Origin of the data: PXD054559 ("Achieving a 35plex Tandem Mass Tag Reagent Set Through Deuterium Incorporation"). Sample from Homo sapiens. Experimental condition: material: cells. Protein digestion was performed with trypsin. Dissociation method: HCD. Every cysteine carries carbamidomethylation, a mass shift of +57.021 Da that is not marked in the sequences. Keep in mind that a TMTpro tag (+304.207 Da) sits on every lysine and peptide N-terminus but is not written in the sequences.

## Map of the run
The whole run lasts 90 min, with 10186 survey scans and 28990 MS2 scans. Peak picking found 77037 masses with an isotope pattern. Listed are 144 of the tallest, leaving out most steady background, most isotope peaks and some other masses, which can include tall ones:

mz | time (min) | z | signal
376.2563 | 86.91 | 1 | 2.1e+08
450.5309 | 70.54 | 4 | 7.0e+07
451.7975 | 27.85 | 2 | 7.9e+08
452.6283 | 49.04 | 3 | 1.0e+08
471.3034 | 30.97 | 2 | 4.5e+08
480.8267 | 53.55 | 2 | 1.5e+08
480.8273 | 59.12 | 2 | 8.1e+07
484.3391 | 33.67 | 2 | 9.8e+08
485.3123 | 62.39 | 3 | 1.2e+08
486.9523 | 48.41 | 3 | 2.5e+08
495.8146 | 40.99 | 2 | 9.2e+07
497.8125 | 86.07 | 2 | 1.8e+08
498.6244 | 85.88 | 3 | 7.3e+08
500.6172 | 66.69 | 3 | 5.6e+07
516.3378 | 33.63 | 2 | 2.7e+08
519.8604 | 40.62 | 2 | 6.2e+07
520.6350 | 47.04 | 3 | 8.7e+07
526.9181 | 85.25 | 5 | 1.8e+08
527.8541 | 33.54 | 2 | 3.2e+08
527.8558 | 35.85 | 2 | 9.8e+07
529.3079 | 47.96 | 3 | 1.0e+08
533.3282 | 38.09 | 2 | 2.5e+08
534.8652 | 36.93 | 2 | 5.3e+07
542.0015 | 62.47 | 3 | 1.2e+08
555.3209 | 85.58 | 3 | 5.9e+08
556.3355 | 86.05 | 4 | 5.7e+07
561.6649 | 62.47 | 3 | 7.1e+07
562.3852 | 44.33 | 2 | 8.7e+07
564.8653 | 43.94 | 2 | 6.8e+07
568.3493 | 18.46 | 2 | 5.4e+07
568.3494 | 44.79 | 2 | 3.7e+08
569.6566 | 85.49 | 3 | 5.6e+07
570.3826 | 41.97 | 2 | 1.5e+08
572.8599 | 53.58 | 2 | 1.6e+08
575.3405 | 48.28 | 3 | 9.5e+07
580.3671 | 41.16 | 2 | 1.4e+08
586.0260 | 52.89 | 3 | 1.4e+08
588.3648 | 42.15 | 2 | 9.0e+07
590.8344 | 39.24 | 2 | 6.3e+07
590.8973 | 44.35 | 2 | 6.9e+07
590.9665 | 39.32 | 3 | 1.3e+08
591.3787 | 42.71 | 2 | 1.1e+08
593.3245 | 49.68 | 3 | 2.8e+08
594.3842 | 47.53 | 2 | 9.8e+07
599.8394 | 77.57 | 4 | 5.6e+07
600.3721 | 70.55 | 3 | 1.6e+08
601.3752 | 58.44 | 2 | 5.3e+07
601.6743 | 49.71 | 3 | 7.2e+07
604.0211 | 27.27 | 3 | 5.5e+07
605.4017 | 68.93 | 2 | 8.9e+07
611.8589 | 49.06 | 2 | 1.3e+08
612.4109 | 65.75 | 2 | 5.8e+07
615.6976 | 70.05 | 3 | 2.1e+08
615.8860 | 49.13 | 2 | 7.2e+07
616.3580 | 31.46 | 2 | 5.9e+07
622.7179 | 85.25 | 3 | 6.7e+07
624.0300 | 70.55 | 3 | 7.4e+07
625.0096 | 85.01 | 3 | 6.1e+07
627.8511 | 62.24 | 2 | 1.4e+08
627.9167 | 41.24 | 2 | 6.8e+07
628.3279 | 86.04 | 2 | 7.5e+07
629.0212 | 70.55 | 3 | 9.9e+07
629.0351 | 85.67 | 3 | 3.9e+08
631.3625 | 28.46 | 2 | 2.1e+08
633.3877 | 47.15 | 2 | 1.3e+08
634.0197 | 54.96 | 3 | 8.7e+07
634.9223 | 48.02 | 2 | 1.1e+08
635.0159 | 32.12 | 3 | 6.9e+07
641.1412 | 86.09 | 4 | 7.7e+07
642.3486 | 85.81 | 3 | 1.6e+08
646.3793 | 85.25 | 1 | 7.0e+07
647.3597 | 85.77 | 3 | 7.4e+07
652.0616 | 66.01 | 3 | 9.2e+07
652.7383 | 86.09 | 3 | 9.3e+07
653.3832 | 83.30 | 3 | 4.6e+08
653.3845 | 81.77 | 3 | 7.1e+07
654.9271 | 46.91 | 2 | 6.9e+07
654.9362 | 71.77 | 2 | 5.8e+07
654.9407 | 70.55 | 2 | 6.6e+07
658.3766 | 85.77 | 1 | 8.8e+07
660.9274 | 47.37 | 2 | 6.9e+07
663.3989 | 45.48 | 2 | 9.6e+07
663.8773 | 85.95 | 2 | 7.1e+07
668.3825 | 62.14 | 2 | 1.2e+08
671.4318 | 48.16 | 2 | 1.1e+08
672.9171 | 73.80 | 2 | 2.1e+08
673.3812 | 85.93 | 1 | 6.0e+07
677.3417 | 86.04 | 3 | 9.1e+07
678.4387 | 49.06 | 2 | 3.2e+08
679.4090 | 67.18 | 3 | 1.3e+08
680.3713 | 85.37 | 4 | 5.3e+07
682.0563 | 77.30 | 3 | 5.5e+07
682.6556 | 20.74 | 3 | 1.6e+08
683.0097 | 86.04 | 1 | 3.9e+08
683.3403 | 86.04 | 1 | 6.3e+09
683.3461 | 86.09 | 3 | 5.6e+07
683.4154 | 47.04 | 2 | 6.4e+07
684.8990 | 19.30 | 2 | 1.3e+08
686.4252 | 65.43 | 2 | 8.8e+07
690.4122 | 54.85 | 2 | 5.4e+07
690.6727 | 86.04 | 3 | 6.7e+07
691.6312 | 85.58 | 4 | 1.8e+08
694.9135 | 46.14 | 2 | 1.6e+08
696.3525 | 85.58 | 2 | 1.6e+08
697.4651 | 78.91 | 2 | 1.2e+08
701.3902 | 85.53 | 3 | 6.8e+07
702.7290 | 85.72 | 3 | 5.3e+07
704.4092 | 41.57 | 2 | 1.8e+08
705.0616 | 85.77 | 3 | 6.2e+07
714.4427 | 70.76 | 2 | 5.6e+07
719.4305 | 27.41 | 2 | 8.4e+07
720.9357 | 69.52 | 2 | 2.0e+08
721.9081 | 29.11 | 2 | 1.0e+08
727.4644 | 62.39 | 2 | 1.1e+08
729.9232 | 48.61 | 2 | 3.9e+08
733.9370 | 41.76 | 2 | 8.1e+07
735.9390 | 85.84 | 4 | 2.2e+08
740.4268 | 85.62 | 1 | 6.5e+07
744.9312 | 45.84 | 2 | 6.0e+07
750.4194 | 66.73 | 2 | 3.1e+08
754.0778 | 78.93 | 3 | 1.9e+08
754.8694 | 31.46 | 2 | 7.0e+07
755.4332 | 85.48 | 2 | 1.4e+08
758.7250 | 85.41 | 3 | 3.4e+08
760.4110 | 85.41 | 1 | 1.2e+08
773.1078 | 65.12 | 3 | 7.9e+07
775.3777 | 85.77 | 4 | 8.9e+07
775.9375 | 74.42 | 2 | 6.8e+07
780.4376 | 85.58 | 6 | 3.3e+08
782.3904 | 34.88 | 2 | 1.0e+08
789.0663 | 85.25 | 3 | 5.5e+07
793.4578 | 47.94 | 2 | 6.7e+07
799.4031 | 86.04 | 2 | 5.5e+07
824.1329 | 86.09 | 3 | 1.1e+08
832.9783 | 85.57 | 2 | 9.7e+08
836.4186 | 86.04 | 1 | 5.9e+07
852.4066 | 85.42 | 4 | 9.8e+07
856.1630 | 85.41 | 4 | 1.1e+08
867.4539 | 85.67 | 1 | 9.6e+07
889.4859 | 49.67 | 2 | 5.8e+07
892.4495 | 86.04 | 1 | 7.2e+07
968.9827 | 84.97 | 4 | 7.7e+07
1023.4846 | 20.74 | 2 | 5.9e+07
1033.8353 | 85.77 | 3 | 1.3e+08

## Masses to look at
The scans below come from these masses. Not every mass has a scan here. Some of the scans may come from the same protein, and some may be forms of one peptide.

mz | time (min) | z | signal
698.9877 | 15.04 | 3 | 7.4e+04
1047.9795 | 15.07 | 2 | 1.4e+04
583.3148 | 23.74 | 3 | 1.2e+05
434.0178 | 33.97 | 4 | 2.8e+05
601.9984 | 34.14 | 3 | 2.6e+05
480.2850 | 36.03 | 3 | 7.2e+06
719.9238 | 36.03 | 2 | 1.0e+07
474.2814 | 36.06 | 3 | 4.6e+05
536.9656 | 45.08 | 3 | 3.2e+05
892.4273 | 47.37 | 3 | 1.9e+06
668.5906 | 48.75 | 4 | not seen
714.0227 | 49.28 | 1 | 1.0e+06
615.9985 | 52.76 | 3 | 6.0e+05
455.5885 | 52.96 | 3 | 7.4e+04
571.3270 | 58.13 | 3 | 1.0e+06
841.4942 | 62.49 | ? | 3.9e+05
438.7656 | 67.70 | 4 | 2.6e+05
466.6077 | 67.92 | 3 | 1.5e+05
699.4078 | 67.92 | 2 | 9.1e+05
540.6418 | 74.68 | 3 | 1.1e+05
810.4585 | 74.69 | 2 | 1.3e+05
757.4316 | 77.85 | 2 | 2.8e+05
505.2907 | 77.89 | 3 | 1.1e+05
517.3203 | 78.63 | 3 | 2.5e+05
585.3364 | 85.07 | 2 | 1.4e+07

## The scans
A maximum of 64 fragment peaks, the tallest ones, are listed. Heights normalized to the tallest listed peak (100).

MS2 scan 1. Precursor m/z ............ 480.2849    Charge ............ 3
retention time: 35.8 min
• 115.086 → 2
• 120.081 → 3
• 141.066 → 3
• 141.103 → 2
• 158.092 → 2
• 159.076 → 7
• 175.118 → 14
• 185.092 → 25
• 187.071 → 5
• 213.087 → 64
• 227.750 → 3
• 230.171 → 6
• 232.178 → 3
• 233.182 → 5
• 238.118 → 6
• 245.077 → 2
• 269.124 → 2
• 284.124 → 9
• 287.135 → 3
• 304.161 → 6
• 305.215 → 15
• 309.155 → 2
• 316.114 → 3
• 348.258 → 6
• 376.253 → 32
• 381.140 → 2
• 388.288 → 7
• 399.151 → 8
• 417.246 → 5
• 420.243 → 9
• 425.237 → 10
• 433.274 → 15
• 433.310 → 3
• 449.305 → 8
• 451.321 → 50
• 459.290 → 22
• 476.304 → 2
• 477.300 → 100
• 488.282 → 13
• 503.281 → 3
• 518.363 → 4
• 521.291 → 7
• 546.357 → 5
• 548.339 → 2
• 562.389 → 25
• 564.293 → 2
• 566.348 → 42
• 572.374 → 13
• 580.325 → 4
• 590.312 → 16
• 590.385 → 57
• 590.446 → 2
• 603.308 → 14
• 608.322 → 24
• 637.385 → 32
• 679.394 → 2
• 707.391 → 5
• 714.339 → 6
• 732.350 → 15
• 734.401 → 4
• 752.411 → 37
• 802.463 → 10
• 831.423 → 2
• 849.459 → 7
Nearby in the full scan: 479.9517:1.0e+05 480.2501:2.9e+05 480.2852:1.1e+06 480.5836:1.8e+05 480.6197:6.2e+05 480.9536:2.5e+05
Call: ATLPDADK (prob. 99%)
Peak annotations: 477.300: b2; 213.087: int. PD; 590.385: b3; 451.321: y1; 566.348: y2; 752.411: y4; 637.385: y3; 376.253: b1; 562.389: a3; 185.092: int. PD-CO; 459.290: b2-H2O; 305.215: tag ion; 572.374: b3-H2O; 802.463: b5; 425.237: y5++; 284.124: int. PDA; 449.305: a2; 399.151: int. PDAD; 159.076: int. DA-CO; 849.459: y5; 348.258: a1; 187.071: int. DA; 734.401: y4-H2O; 433.310: y1-H2O; 548.339: y2-H2O
Probable co-eluting peptide: DTSVEDALER (3+, m/z 480.25): 175.118: y1; 304.161: y2; 417.246: y3; 488.282: y4; 521.291: b2; 603.308: y5; 608.322: b3; 707.391: b4; 732.350: y6; 831.423: y7

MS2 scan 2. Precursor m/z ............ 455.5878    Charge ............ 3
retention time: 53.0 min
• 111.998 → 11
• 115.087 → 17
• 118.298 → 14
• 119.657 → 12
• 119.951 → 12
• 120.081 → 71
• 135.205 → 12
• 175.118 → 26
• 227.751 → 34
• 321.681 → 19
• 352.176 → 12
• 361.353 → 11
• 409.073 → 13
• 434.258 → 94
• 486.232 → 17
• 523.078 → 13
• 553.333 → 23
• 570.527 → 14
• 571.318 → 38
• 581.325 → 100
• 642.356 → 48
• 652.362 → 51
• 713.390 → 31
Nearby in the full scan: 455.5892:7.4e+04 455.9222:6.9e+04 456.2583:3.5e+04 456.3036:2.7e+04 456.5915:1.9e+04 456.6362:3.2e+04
Call: EFAAALT(-18.01)AER (prob. 60%); else EFAAALTAE(-18.01)R (prob. 25%)
Peak annotations for the first candidate: 581.325: b2; 434.258: b1; 120.081: F immonium; 652.362: b3; 642.356: y6; 571.318: y5; 713.390: y7; 175.118: y1; 553.333: a2; 321.681: y6++

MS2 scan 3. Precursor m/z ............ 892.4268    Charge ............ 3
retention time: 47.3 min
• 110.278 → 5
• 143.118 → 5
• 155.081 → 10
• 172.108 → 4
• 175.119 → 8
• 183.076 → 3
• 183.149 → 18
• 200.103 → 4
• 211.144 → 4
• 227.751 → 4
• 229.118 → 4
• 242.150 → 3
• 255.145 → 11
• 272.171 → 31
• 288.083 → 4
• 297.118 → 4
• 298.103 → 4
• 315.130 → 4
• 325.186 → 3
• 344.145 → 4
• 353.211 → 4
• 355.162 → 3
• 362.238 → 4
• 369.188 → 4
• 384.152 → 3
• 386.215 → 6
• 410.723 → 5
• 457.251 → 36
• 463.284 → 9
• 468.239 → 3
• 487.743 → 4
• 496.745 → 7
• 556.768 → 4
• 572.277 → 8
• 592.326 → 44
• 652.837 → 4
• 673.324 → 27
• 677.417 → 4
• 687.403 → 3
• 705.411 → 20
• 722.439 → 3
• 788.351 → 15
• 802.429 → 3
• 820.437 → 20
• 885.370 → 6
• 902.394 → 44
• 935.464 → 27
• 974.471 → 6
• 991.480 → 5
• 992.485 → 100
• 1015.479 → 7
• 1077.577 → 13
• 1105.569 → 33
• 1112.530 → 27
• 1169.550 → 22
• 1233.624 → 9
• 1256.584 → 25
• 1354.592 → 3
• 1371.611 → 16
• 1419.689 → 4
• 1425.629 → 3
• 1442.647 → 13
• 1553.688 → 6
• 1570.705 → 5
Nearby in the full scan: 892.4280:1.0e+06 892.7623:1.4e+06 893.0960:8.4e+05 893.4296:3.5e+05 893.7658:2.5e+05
Call: GTELDDGIQADSGPINDTDANPR (prob. 99%)
Peak annotations: 992.485: b7; 902.394: y8; 592.326: b3; 457.251: y4; 1105.569: b8; 272.171: y2; 935.464: b6; 1112.530: y10; 673.324: y6; 1256.584: y12; 1169.550: y11; 820.437: b5; 705.411: b4; 183.149: int. PI-CO; 1371.611: y13; 788.351: y7; 1077.577: a8; 1442.647: y14; 255.145: y2-NH3; 155.081: int. GP; 463.284: b2; 1233.624: b9; 572.277: y5; 175.119: y1; 1015.479: y9; 386.215: y3; 974.471: b7-H2O; 885.370: y8-NH3; 1553.688: y15-NH3; 1570.705: y15; 369.188: y3-NH3; 172.108: int. QA-CO; 362.238: b1; 556.768: y10++; 315.130: int. QAD; 1419.689: b11; 344.145: int. LDD; 200.103: int. QA; 677.417: a4; 229.118: int. LD; 211.144: int. PI; 288.083: int. DDG; 325.186: int. PIN; 687.403: b4-H2O; 1425.629: y14-NH3; 242.150: int. IQ; 1354.592: y13-NH3; 802.429: b5-H2O

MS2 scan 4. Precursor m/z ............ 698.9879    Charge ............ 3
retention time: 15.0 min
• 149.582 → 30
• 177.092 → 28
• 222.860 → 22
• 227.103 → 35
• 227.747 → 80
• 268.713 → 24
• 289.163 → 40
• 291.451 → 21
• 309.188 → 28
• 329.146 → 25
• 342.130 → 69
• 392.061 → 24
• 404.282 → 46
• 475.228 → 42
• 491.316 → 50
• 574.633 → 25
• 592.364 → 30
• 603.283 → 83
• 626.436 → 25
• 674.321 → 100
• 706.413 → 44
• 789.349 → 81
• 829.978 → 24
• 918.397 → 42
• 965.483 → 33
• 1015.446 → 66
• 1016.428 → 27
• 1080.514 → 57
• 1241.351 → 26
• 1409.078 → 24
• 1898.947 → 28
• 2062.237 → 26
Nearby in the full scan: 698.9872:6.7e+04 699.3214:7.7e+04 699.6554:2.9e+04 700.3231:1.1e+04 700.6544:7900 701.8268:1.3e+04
Call: VSTNGSDDPEDAGAGENR (prob. 99%)
Peak annotations: 674.321: y7; 603.283: y6; 789.349: y8; 342.130: int. DPE; 1015.446: y10; 1080.514: b8; 491.316: b2; 404.282: b1; 706.413: b4; 918.397: y9; 475.228: y4; 289.163: y2; 227.103: int. PE; 965.483: b7; 592.364: b3; 329.146: y7-NH3++

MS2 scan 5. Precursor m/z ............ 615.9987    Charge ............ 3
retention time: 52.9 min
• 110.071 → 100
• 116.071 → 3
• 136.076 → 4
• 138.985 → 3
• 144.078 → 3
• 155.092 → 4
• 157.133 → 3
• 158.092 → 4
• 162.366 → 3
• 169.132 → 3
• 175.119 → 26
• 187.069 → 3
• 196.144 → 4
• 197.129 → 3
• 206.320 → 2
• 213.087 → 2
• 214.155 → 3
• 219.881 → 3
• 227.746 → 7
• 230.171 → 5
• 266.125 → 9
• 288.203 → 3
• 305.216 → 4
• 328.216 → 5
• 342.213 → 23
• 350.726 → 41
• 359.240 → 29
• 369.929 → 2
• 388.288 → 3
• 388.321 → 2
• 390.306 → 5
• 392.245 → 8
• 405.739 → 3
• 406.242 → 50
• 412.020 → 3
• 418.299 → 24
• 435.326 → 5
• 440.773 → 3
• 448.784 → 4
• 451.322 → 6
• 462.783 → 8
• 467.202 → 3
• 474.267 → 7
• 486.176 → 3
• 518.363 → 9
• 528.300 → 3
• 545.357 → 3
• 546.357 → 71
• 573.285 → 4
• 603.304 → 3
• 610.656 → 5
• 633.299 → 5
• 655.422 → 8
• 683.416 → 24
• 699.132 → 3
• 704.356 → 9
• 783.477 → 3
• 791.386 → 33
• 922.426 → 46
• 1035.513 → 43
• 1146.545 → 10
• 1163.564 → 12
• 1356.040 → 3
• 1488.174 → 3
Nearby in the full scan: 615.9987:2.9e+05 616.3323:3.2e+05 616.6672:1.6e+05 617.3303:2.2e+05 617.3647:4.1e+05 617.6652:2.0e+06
Call: LQHQLMSTEDALR (prob. 99%)
Peak annotations: 110.071: H immonium; 546.357: b2; 406.242: b4++; 922.426: y8; 1035.513: y9; 791.386: y7; 359.240: y3; 175.119: y1; 683.416: b3; 418.299: b1; 342.213: b3++; 1163.564: y10; 1146.545: y10-NH3; 266.125: int. QH; 704.356: y6; 518.363: a2; 462.783: b5++; 655.422: a3; 474.267: y4; 390.306: a1; 158.092: y1-NH3; 305.216: tag ion; 573.285: y10-H2O++; 528.300: b6++; 603.304: y5; 288.203: y2; 187.069: int. DA

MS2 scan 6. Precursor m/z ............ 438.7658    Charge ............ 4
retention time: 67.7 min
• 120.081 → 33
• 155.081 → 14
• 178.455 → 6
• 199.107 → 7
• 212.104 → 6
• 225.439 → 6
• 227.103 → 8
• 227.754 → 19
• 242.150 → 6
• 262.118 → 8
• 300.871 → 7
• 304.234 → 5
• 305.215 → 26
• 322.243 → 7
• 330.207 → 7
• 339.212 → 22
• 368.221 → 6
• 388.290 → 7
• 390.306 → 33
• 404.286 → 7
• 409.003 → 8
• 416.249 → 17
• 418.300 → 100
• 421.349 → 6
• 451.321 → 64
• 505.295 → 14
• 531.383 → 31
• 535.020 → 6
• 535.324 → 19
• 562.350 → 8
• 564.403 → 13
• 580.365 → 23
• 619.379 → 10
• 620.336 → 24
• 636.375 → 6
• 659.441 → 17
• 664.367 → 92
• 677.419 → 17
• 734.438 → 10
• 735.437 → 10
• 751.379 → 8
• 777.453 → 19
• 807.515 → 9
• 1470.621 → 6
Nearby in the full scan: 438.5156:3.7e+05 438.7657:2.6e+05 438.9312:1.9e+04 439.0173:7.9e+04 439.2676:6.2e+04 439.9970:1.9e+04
Call: IIQFNPGPEK at M+1 (prob. 99%)
Peak annotations: 418.300: b1; 451.321: y1; 120.081: F immonium; 390.306: a1; 531.383: b2; 305.215: tag ion; 580.365: y2; 339.212: y3++; 677.419: y3; 659.441: b3; 416.249: y5++; 155.081: int. PG; 735.437: y4 M+1; 734.438: y4; 562.350: y2-H2O; 227.103: int. PE; 262.118: int. FN; 199.107: int. PE-CO; 330.207: y3-H2O++; 212.104: int. NP; 242.150: int. IQ

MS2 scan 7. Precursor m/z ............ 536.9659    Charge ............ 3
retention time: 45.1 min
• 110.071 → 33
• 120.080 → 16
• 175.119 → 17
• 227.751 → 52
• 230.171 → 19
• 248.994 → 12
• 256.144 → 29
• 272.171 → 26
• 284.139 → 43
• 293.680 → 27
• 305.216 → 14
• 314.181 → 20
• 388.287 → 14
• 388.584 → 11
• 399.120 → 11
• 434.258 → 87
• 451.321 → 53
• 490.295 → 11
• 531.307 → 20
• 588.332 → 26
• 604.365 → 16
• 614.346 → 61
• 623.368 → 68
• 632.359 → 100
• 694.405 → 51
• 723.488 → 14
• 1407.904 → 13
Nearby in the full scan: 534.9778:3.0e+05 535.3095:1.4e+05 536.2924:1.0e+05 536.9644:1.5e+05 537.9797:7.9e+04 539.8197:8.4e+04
Call: EPTPWAGDK (prob. 99%)
Peak annotations: 632.359: b3; 434.258: b1; 623.368: y3; 614.346: b3-H2O; 451.321: y1; 694.405: y4; 284.139: int. PW; 256.144: int. PW-CO; 531.307: b2; 604.365: a3; 305.216: tag ion

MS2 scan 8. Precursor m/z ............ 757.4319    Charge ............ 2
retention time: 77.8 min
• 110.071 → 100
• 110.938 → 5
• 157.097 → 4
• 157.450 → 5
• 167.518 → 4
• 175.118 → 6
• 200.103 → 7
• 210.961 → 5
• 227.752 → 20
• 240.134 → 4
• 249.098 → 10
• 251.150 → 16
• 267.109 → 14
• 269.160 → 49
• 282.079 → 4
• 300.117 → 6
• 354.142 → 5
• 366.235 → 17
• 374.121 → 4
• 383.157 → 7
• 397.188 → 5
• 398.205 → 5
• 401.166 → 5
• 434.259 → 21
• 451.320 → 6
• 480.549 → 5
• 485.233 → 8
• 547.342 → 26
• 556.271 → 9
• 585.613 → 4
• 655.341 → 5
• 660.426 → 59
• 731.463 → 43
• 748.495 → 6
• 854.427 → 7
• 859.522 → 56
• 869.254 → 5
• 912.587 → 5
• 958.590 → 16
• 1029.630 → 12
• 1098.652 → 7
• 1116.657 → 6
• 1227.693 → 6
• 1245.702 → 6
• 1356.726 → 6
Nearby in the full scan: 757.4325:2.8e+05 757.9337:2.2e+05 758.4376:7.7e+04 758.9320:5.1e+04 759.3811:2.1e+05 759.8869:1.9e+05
Call: EILAQVASEHL (prob. 99%)
Peak annotations: 110.071: H immonium; 660.426: b3; 859.522: b5; 269.160: y2; 731.463: b4; 547.342: b2; 434.259: b1; 958.590: b6; 251.150: y2-H2O; 267.109: int. EH; 1029.630: b7; 249.098: int. EH-H2O; 556.271: y5; 485.233: y4; 200.103: int. AQ; 1098.652: b8-H2O; 854.427: y8; 1245.702: b9; 1227.693: b9-H2O; 1116.657: b8; 354.142: int. SEH; 398.205: y3; 655.341: y6

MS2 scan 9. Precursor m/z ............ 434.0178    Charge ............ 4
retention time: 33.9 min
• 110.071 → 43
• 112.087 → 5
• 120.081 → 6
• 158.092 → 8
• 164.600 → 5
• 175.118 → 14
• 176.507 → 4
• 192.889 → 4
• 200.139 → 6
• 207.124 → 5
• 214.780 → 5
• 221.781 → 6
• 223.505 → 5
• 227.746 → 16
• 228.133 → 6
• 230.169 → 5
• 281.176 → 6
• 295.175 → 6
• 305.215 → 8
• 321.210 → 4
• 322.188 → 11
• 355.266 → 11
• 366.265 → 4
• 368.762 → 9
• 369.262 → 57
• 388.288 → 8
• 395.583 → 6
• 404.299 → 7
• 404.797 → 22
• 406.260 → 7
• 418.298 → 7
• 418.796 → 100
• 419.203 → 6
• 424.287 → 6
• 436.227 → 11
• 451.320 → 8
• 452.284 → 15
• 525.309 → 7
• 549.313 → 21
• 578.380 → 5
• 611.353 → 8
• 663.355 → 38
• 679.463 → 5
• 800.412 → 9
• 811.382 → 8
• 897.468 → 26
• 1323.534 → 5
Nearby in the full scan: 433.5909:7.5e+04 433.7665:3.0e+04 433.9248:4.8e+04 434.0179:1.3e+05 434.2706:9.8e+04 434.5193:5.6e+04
Call: KVPHNINFR (prob. 99%)
Peak annotations: 418.796: b2++; 369.262: b1++; 110.071: H immonium; 663.355: y5; 897.468: y7; 549.313: y4; 175.118: y1; 322.188: y2; 436.227: y3; 800.412: y6; 158.092: y1-NH3; 305.215: tag ion; 419.203: y3-NH3; 120.081: F immonium; 200.139: int. NI-CO; 228.133: int. NI; 395.583: b5+++; 112.087: R-NH3 immonium

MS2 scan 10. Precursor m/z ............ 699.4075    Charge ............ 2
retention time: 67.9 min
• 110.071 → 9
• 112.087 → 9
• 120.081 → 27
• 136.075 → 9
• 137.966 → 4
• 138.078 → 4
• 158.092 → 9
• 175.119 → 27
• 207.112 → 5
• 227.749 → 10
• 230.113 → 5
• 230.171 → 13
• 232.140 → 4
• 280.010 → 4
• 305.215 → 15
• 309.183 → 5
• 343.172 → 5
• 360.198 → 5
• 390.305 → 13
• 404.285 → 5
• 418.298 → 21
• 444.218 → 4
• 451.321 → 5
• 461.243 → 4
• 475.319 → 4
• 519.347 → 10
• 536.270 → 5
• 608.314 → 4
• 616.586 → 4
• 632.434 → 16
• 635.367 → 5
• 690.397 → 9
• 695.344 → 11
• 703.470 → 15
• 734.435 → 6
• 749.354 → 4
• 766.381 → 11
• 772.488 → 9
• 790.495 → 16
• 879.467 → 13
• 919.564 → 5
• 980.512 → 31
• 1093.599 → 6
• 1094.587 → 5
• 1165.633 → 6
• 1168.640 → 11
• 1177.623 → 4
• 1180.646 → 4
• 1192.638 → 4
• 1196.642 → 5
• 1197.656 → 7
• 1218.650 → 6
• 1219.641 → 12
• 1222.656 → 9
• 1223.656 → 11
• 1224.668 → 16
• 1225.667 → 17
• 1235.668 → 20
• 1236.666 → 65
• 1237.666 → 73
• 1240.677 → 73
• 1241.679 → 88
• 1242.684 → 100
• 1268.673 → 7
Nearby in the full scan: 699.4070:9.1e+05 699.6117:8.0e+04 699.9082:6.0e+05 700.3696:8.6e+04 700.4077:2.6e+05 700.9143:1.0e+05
Call: LTLASFTQGR (prob. 99%)
Peak annotations: 980.512: y9; 120.081: F immonium; 175.119: y1; 418.298: b1; 790.495: b5; 632.434: b3; 703.470: b4; 305.215: tag ion; 879.467: y8; 390.305: a1; 695.344: y6; 766.381: y7; 519.347: b2; 112.087: R-NH3 immonium; 690.397: precursor-H2O++; 158.092: y1-NH3; 772.488: b5-H2O; 360.198: y3; 919.564: b6-H2O; 343.172: y3-NH3; 232.140: y2; 608.314: y5; 461.243: y4; 749.354: y7-NH3; 444.218: y4-NH3

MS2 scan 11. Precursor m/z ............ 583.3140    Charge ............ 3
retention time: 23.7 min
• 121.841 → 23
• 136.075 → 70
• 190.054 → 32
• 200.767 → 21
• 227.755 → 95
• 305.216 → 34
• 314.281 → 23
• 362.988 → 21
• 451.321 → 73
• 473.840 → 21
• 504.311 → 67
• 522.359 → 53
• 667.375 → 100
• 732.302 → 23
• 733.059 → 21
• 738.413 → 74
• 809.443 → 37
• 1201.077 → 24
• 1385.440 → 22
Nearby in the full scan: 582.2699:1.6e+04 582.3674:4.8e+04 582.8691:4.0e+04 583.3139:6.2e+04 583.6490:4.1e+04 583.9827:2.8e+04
Call: AGAYAACQEAK (prob. 99%)
Peak annotations: 667.375: b4; 738.413: b5; 451.321: y1; 136.075: Y immonium; 504.311: b3; 522.359: y2; 809.443: b6; 305.216: tag ion

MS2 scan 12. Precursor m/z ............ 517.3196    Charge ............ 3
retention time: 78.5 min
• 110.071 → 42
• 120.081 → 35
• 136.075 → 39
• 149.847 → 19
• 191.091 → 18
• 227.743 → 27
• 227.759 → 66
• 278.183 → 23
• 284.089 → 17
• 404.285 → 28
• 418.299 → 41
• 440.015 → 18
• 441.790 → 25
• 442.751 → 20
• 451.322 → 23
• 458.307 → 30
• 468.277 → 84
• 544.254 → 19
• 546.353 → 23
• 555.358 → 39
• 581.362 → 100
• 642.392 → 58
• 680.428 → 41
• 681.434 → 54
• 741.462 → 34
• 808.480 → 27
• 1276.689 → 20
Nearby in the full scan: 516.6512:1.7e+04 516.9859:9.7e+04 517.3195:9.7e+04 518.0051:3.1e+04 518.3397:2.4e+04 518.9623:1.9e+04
Call: YIVQVSPLGIR at M+1 (prob. 99%)
Peak annotations: 581.362: b2; 468.277: b1; 642.392: y6; 681.434: b3 M+1; 680.428: b3; 555.358: y5; 136.075: Y immonium; 741.462: y7; 458.307: y4; 808.480: b4; 278.183: y5++

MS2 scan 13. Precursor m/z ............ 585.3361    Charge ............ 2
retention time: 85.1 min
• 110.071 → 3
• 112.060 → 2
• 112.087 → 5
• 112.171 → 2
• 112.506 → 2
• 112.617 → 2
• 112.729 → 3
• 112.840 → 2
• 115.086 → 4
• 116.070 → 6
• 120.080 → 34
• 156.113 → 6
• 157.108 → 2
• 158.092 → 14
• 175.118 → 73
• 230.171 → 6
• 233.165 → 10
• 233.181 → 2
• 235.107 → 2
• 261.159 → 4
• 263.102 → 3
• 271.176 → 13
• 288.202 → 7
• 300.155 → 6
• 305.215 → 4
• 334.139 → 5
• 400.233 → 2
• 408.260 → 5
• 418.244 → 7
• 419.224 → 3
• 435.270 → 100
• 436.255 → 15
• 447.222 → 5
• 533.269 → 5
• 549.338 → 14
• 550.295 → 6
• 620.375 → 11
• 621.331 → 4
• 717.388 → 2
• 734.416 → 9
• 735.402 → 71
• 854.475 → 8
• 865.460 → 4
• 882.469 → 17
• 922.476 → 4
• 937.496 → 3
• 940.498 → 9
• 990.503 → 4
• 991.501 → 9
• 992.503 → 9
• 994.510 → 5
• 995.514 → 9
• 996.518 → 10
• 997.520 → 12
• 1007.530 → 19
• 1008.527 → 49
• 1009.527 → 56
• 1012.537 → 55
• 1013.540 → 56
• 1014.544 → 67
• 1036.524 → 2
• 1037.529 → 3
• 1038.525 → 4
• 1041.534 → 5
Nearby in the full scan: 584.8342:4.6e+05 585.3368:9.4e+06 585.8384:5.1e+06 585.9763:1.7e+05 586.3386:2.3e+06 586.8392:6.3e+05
Call: MIADFLR (prob. 50%); else MLADFLR (prob. 50%)
Peak annotations for the first candidate: 435.270: y3; 175.118: y1; 735.402: b4; 120.080: F immonium; 882.469: b5; 436.255: b1; 158.092: y1-NH3; 549.338: b2; 271.176: y2-NH3; 620.375: b3; 233.165: int. FL-CO; 734.416: y6; 854.475: a5; 418.244: y3-NH3; 288.202: y2; 300.155: int. IAD; 550.295: y4; 533.269: y4-NH3; 112.087: R-NH3 immonium; 447.222: int. IADF; 334.139: int. ADF; 408.260: a1; 261.159: int. FL; 305.215: tag ion; 621.331: y5; 263.102: int. DF; 235.107: int. DF-CO; 157.108: y1-H2O; 717.388: b4-H2O

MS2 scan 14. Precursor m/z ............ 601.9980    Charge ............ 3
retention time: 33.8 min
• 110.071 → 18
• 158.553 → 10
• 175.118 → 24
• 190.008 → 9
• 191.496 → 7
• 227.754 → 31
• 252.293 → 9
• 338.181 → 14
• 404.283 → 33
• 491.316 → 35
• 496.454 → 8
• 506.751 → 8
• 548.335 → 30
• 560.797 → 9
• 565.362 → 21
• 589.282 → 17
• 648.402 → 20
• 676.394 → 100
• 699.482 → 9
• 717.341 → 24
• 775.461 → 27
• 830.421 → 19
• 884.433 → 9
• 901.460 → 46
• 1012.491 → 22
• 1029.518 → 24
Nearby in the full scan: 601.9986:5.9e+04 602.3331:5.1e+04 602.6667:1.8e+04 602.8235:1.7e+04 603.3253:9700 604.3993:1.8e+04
Call: VSGQVQALQNHYR (prob. 99%)
Peak annotations: 676.394: b4; 901.460: y7; 491.316: b2; 404.283: b1; 548.335: b3; 775.461: b5; 175.118: y1; 1029.518: y8; 717.341: y5; 1012.491: y8-NH3; 648.402: a4; 830.421: y6; 110.071: H immonium; 589.282: y4; 338.181: y2; 884.433: y7-NH3; 506.751: y8-NH3++

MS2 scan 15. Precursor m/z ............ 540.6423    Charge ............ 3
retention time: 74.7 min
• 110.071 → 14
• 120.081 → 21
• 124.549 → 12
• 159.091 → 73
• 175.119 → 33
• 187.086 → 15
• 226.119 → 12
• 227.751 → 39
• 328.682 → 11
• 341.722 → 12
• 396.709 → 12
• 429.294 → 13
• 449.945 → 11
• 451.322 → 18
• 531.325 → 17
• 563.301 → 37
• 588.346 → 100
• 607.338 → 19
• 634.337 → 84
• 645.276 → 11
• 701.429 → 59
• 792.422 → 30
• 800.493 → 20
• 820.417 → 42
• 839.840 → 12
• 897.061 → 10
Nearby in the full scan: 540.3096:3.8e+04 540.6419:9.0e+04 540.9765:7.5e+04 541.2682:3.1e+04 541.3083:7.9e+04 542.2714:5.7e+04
Call: EEAWVIGSVVAR (prob. 99%)
Peak annotations: 588.346: y6; 634.337: b3; 159.091: W immonium; 701.429: y7; 820.417: b4; 563.301: b2; 175.119: y1; 792.422: a4; 800.493: y8; 531.325: y5

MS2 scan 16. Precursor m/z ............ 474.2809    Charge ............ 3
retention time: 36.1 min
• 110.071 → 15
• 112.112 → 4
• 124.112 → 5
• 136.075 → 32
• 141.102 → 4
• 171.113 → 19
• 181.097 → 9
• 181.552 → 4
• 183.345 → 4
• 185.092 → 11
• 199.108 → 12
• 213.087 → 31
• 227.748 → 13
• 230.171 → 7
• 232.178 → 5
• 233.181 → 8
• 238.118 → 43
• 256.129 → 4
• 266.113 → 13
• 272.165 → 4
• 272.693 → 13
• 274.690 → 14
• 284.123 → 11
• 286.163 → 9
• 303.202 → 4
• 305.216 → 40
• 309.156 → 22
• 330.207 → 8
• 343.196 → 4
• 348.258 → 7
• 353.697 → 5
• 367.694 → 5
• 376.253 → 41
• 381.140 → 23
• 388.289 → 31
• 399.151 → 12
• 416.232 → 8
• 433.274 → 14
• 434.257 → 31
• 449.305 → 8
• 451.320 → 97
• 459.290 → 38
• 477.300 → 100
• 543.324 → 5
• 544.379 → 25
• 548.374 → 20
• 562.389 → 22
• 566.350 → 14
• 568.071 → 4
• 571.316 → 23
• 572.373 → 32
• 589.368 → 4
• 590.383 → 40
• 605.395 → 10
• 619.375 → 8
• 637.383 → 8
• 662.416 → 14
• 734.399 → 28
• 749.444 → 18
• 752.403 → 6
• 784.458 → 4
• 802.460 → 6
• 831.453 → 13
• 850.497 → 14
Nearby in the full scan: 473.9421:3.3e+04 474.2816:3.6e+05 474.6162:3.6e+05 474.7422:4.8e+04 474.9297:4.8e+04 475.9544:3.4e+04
Relative to scan 1, the neutral mass is about 18.01 Da lighter. Recurring here: scan 1's b1, b2, b3, y1, y2 and y3. Moved by the same mass, divided by the ion's charge: that scan's b5 to 784.458, y4 to 734.399, y5 to 831.453, y5++ to 416.232.
Call: ATLPD(-18.01)ADK (prob. 85%)
Peak annotations: 477.300: b2; 451.320: y1; 376.253: b1; 305.216: tag ion; 590.383: b3; 459.290: b2-H2O; 572.373: b3-H2O; 734.399: y4; 381.140: int. PD(-18.01)AD; 562.389: a3; 566.350: y2; 831.453: y5; 266.113: int. PD(-18.01)A; 449.305: a2; 619.375: y3-H2O; 637.383: y3; 416.232: y5++; 348.258: a1; 784.458: b5

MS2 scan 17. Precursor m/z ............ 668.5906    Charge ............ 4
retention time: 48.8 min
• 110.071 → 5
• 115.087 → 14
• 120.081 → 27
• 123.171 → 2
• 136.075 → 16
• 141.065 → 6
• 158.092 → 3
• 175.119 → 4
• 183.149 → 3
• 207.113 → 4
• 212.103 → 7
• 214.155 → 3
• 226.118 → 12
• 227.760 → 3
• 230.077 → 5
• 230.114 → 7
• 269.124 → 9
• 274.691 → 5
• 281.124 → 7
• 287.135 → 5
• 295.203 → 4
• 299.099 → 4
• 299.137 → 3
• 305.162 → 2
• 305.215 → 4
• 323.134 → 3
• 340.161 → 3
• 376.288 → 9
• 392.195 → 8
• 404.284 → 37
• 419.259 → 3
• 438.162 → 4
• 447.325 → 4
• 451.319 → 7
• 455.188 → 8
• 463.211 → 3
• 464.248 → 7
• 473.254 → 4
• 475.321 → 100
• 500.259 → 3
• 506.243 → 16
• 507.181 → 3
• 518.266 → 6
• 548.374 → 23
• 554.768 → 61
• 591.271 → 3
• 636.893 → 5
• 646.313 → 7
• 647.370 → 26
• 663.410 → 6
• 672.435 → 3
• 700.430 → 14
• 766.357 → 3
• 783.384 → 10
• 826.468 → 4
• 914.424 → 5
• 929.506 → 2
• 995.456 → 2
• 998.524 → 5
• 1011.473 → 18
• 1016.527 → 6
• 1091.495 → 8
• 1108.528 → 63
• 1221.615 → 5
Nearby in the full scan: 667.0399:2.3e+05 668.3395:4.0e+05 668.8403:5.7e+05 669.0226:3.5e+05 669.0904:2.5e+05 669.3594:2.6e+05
Call: no peptide assigned

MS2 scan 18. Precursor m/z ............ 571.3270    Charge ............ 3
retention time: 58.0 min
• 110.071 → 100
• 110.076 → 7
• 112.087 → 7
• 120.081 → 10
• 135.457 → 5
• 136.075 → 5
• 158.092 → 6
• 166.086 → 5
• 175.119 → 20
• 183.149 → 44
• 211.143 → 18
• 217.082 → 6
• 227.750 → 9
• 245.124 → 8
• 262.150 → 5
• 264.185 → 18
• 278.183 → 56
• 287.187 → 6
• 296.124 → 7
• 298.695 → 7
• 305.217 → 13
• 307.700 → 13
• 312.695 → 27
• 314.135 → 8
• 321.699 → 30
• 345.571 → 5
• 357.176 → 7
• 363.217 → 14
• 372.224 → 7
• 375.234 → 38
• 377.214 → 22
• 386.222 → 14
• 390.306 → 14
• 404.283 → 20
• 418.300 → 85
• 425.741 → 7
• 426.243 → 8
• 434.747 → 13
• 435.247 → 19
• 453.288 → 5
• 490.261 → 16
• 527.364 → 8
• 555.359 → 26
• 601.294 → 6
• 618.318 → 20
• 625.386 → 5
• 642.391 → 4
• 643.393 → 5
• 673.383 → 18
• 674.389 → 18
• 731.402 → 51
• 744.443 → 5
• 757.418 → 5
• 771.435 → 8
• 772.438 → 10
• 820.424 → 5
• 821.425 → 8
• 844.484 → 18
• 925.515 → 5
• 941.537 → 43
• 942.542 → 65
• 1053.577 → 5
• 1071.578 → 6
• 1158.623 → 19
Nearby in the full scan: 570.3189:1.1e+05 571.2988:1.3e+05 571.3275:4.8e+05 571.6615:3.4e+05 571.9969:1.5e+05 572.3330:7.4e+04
Call: LHSEPILQDLSR (prob. 99%)
Peak annotations: 110.071: H immonium; 418.300: b1; 278.183: b2++; 731.402: y6; 183.149: int. PI-CO; 941.537: y8; 375.234: y3; 321.699: b3++; 312.695: b3-H2O++; 555.359: b2; 377.214: b4-H2O++; 618.318: y5; 175.119: y1; 211.143: int. PI; 844.484: y7; 490.261: y4; 390.306: a1; 386.222: b4++; 305.217: tag ion; 434.747: b5++; 771.435: b4; 527.364: a2; 314.135: int. SEP; 245.124: y2-NH3; 357.176: int. LQD; 112.087: R-NH3 immonium; 425.741: b5-H2O++; 296.124: int. SEP-H2O; 217.082: int. SE; 158.092: y1-NH3; 601.294: y5-NH3; 262.150: y2; 1053.577: y9-NH3; 642.391: b3

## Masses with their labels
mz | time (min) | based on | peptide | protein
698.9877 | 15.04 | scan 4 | VSTNGSDDPEDAGAGENR | ITCH
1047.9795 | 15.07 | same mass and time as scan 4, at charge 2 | VSTNGSDDPEDAGAGENR | ITCH
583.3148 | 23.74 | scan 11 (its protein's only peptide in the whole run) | AGAYAACQEAK | UBR1 (rests on one peptide)
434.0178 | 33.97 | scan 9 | KVPHNINFR | CPSF1
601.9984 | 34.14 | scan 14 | VSGQVQALQNHYR | POLRMT
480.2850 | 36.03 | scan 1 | ATLPDADK | ACTN1
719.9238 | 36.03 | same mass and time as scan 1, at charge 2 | ATLPDADK | ACTN1
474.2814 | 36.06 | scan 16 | ATLPD(-18.01)ADK | ACTN1
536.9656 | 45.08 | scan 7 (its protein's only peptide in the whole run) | EPTPWAGDK | MSL1 (rests on one peptide)
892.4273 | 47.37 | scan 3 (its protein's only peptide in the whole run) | GTELDDGIQADSGPINDTDANPR | CASP7 (rests on one peptide)
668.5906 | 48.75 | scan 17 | unassigned | -
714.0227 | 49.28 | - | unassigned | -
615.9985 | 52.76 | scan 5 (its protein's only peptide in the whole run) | LQHQLMSTEDALR | CLIP2 (rests on one peptide)
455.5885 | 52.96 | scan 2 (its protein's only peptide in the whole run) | EFAAALT(-18.01)AER (site uncertain) | EZH2 (rests on one peptide)
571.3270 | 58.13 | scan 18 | LHSEPILQDLSR | POLRMT
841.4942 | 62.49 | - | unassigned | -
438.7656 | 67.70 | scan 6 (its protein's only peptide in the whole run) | IIQFNPGPEK at M+1 | GNPDA1 (rests on one peptide)
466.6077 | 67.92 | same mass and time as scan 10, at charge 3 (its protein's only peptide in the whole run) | LTLASFTQGR | FKBPL (rests on one peptide)
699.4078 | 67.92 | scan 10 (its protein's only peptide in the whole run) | LTLASFTQGR | FKBPL (rests on one peptide)
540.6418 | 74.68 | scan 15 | EEAWVIGSVVAR | GART
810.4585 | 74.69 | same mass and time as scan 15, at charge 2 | EEAWVIGSVVAR | GART
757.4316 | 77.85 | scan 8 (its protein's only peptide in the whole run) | EILAQVASEHL | HMG20B (rests on one peptide)
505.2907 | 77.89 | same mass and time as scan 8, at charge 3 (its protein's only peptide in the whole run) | EILAQVASEHL | HMG20B (rests on one peptide)
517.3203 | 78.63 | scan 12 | YIVQVSPLGIR at M+1 | CPSF1
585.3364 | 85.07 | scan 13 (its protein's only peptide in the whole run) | MIADFLR (I or L uncertain) | OR4K3 (or a close relative) (rests on one peptide)

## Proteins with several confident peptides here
- Scans 9 and 12: 2 peptides of Cleavage and polyadenylation specificity factor subunit 1 (CPSF1, Q10570). These scans cover residues 617-627 and 894-902 of its 1443 residues.
- Scans 14 and 18: 2 peptides of DNA-directed RNA polymerase, mitochondrial (POLRMT, O00411). These scans cover residues 519-531 and 1174-1185 of its 1230 residues.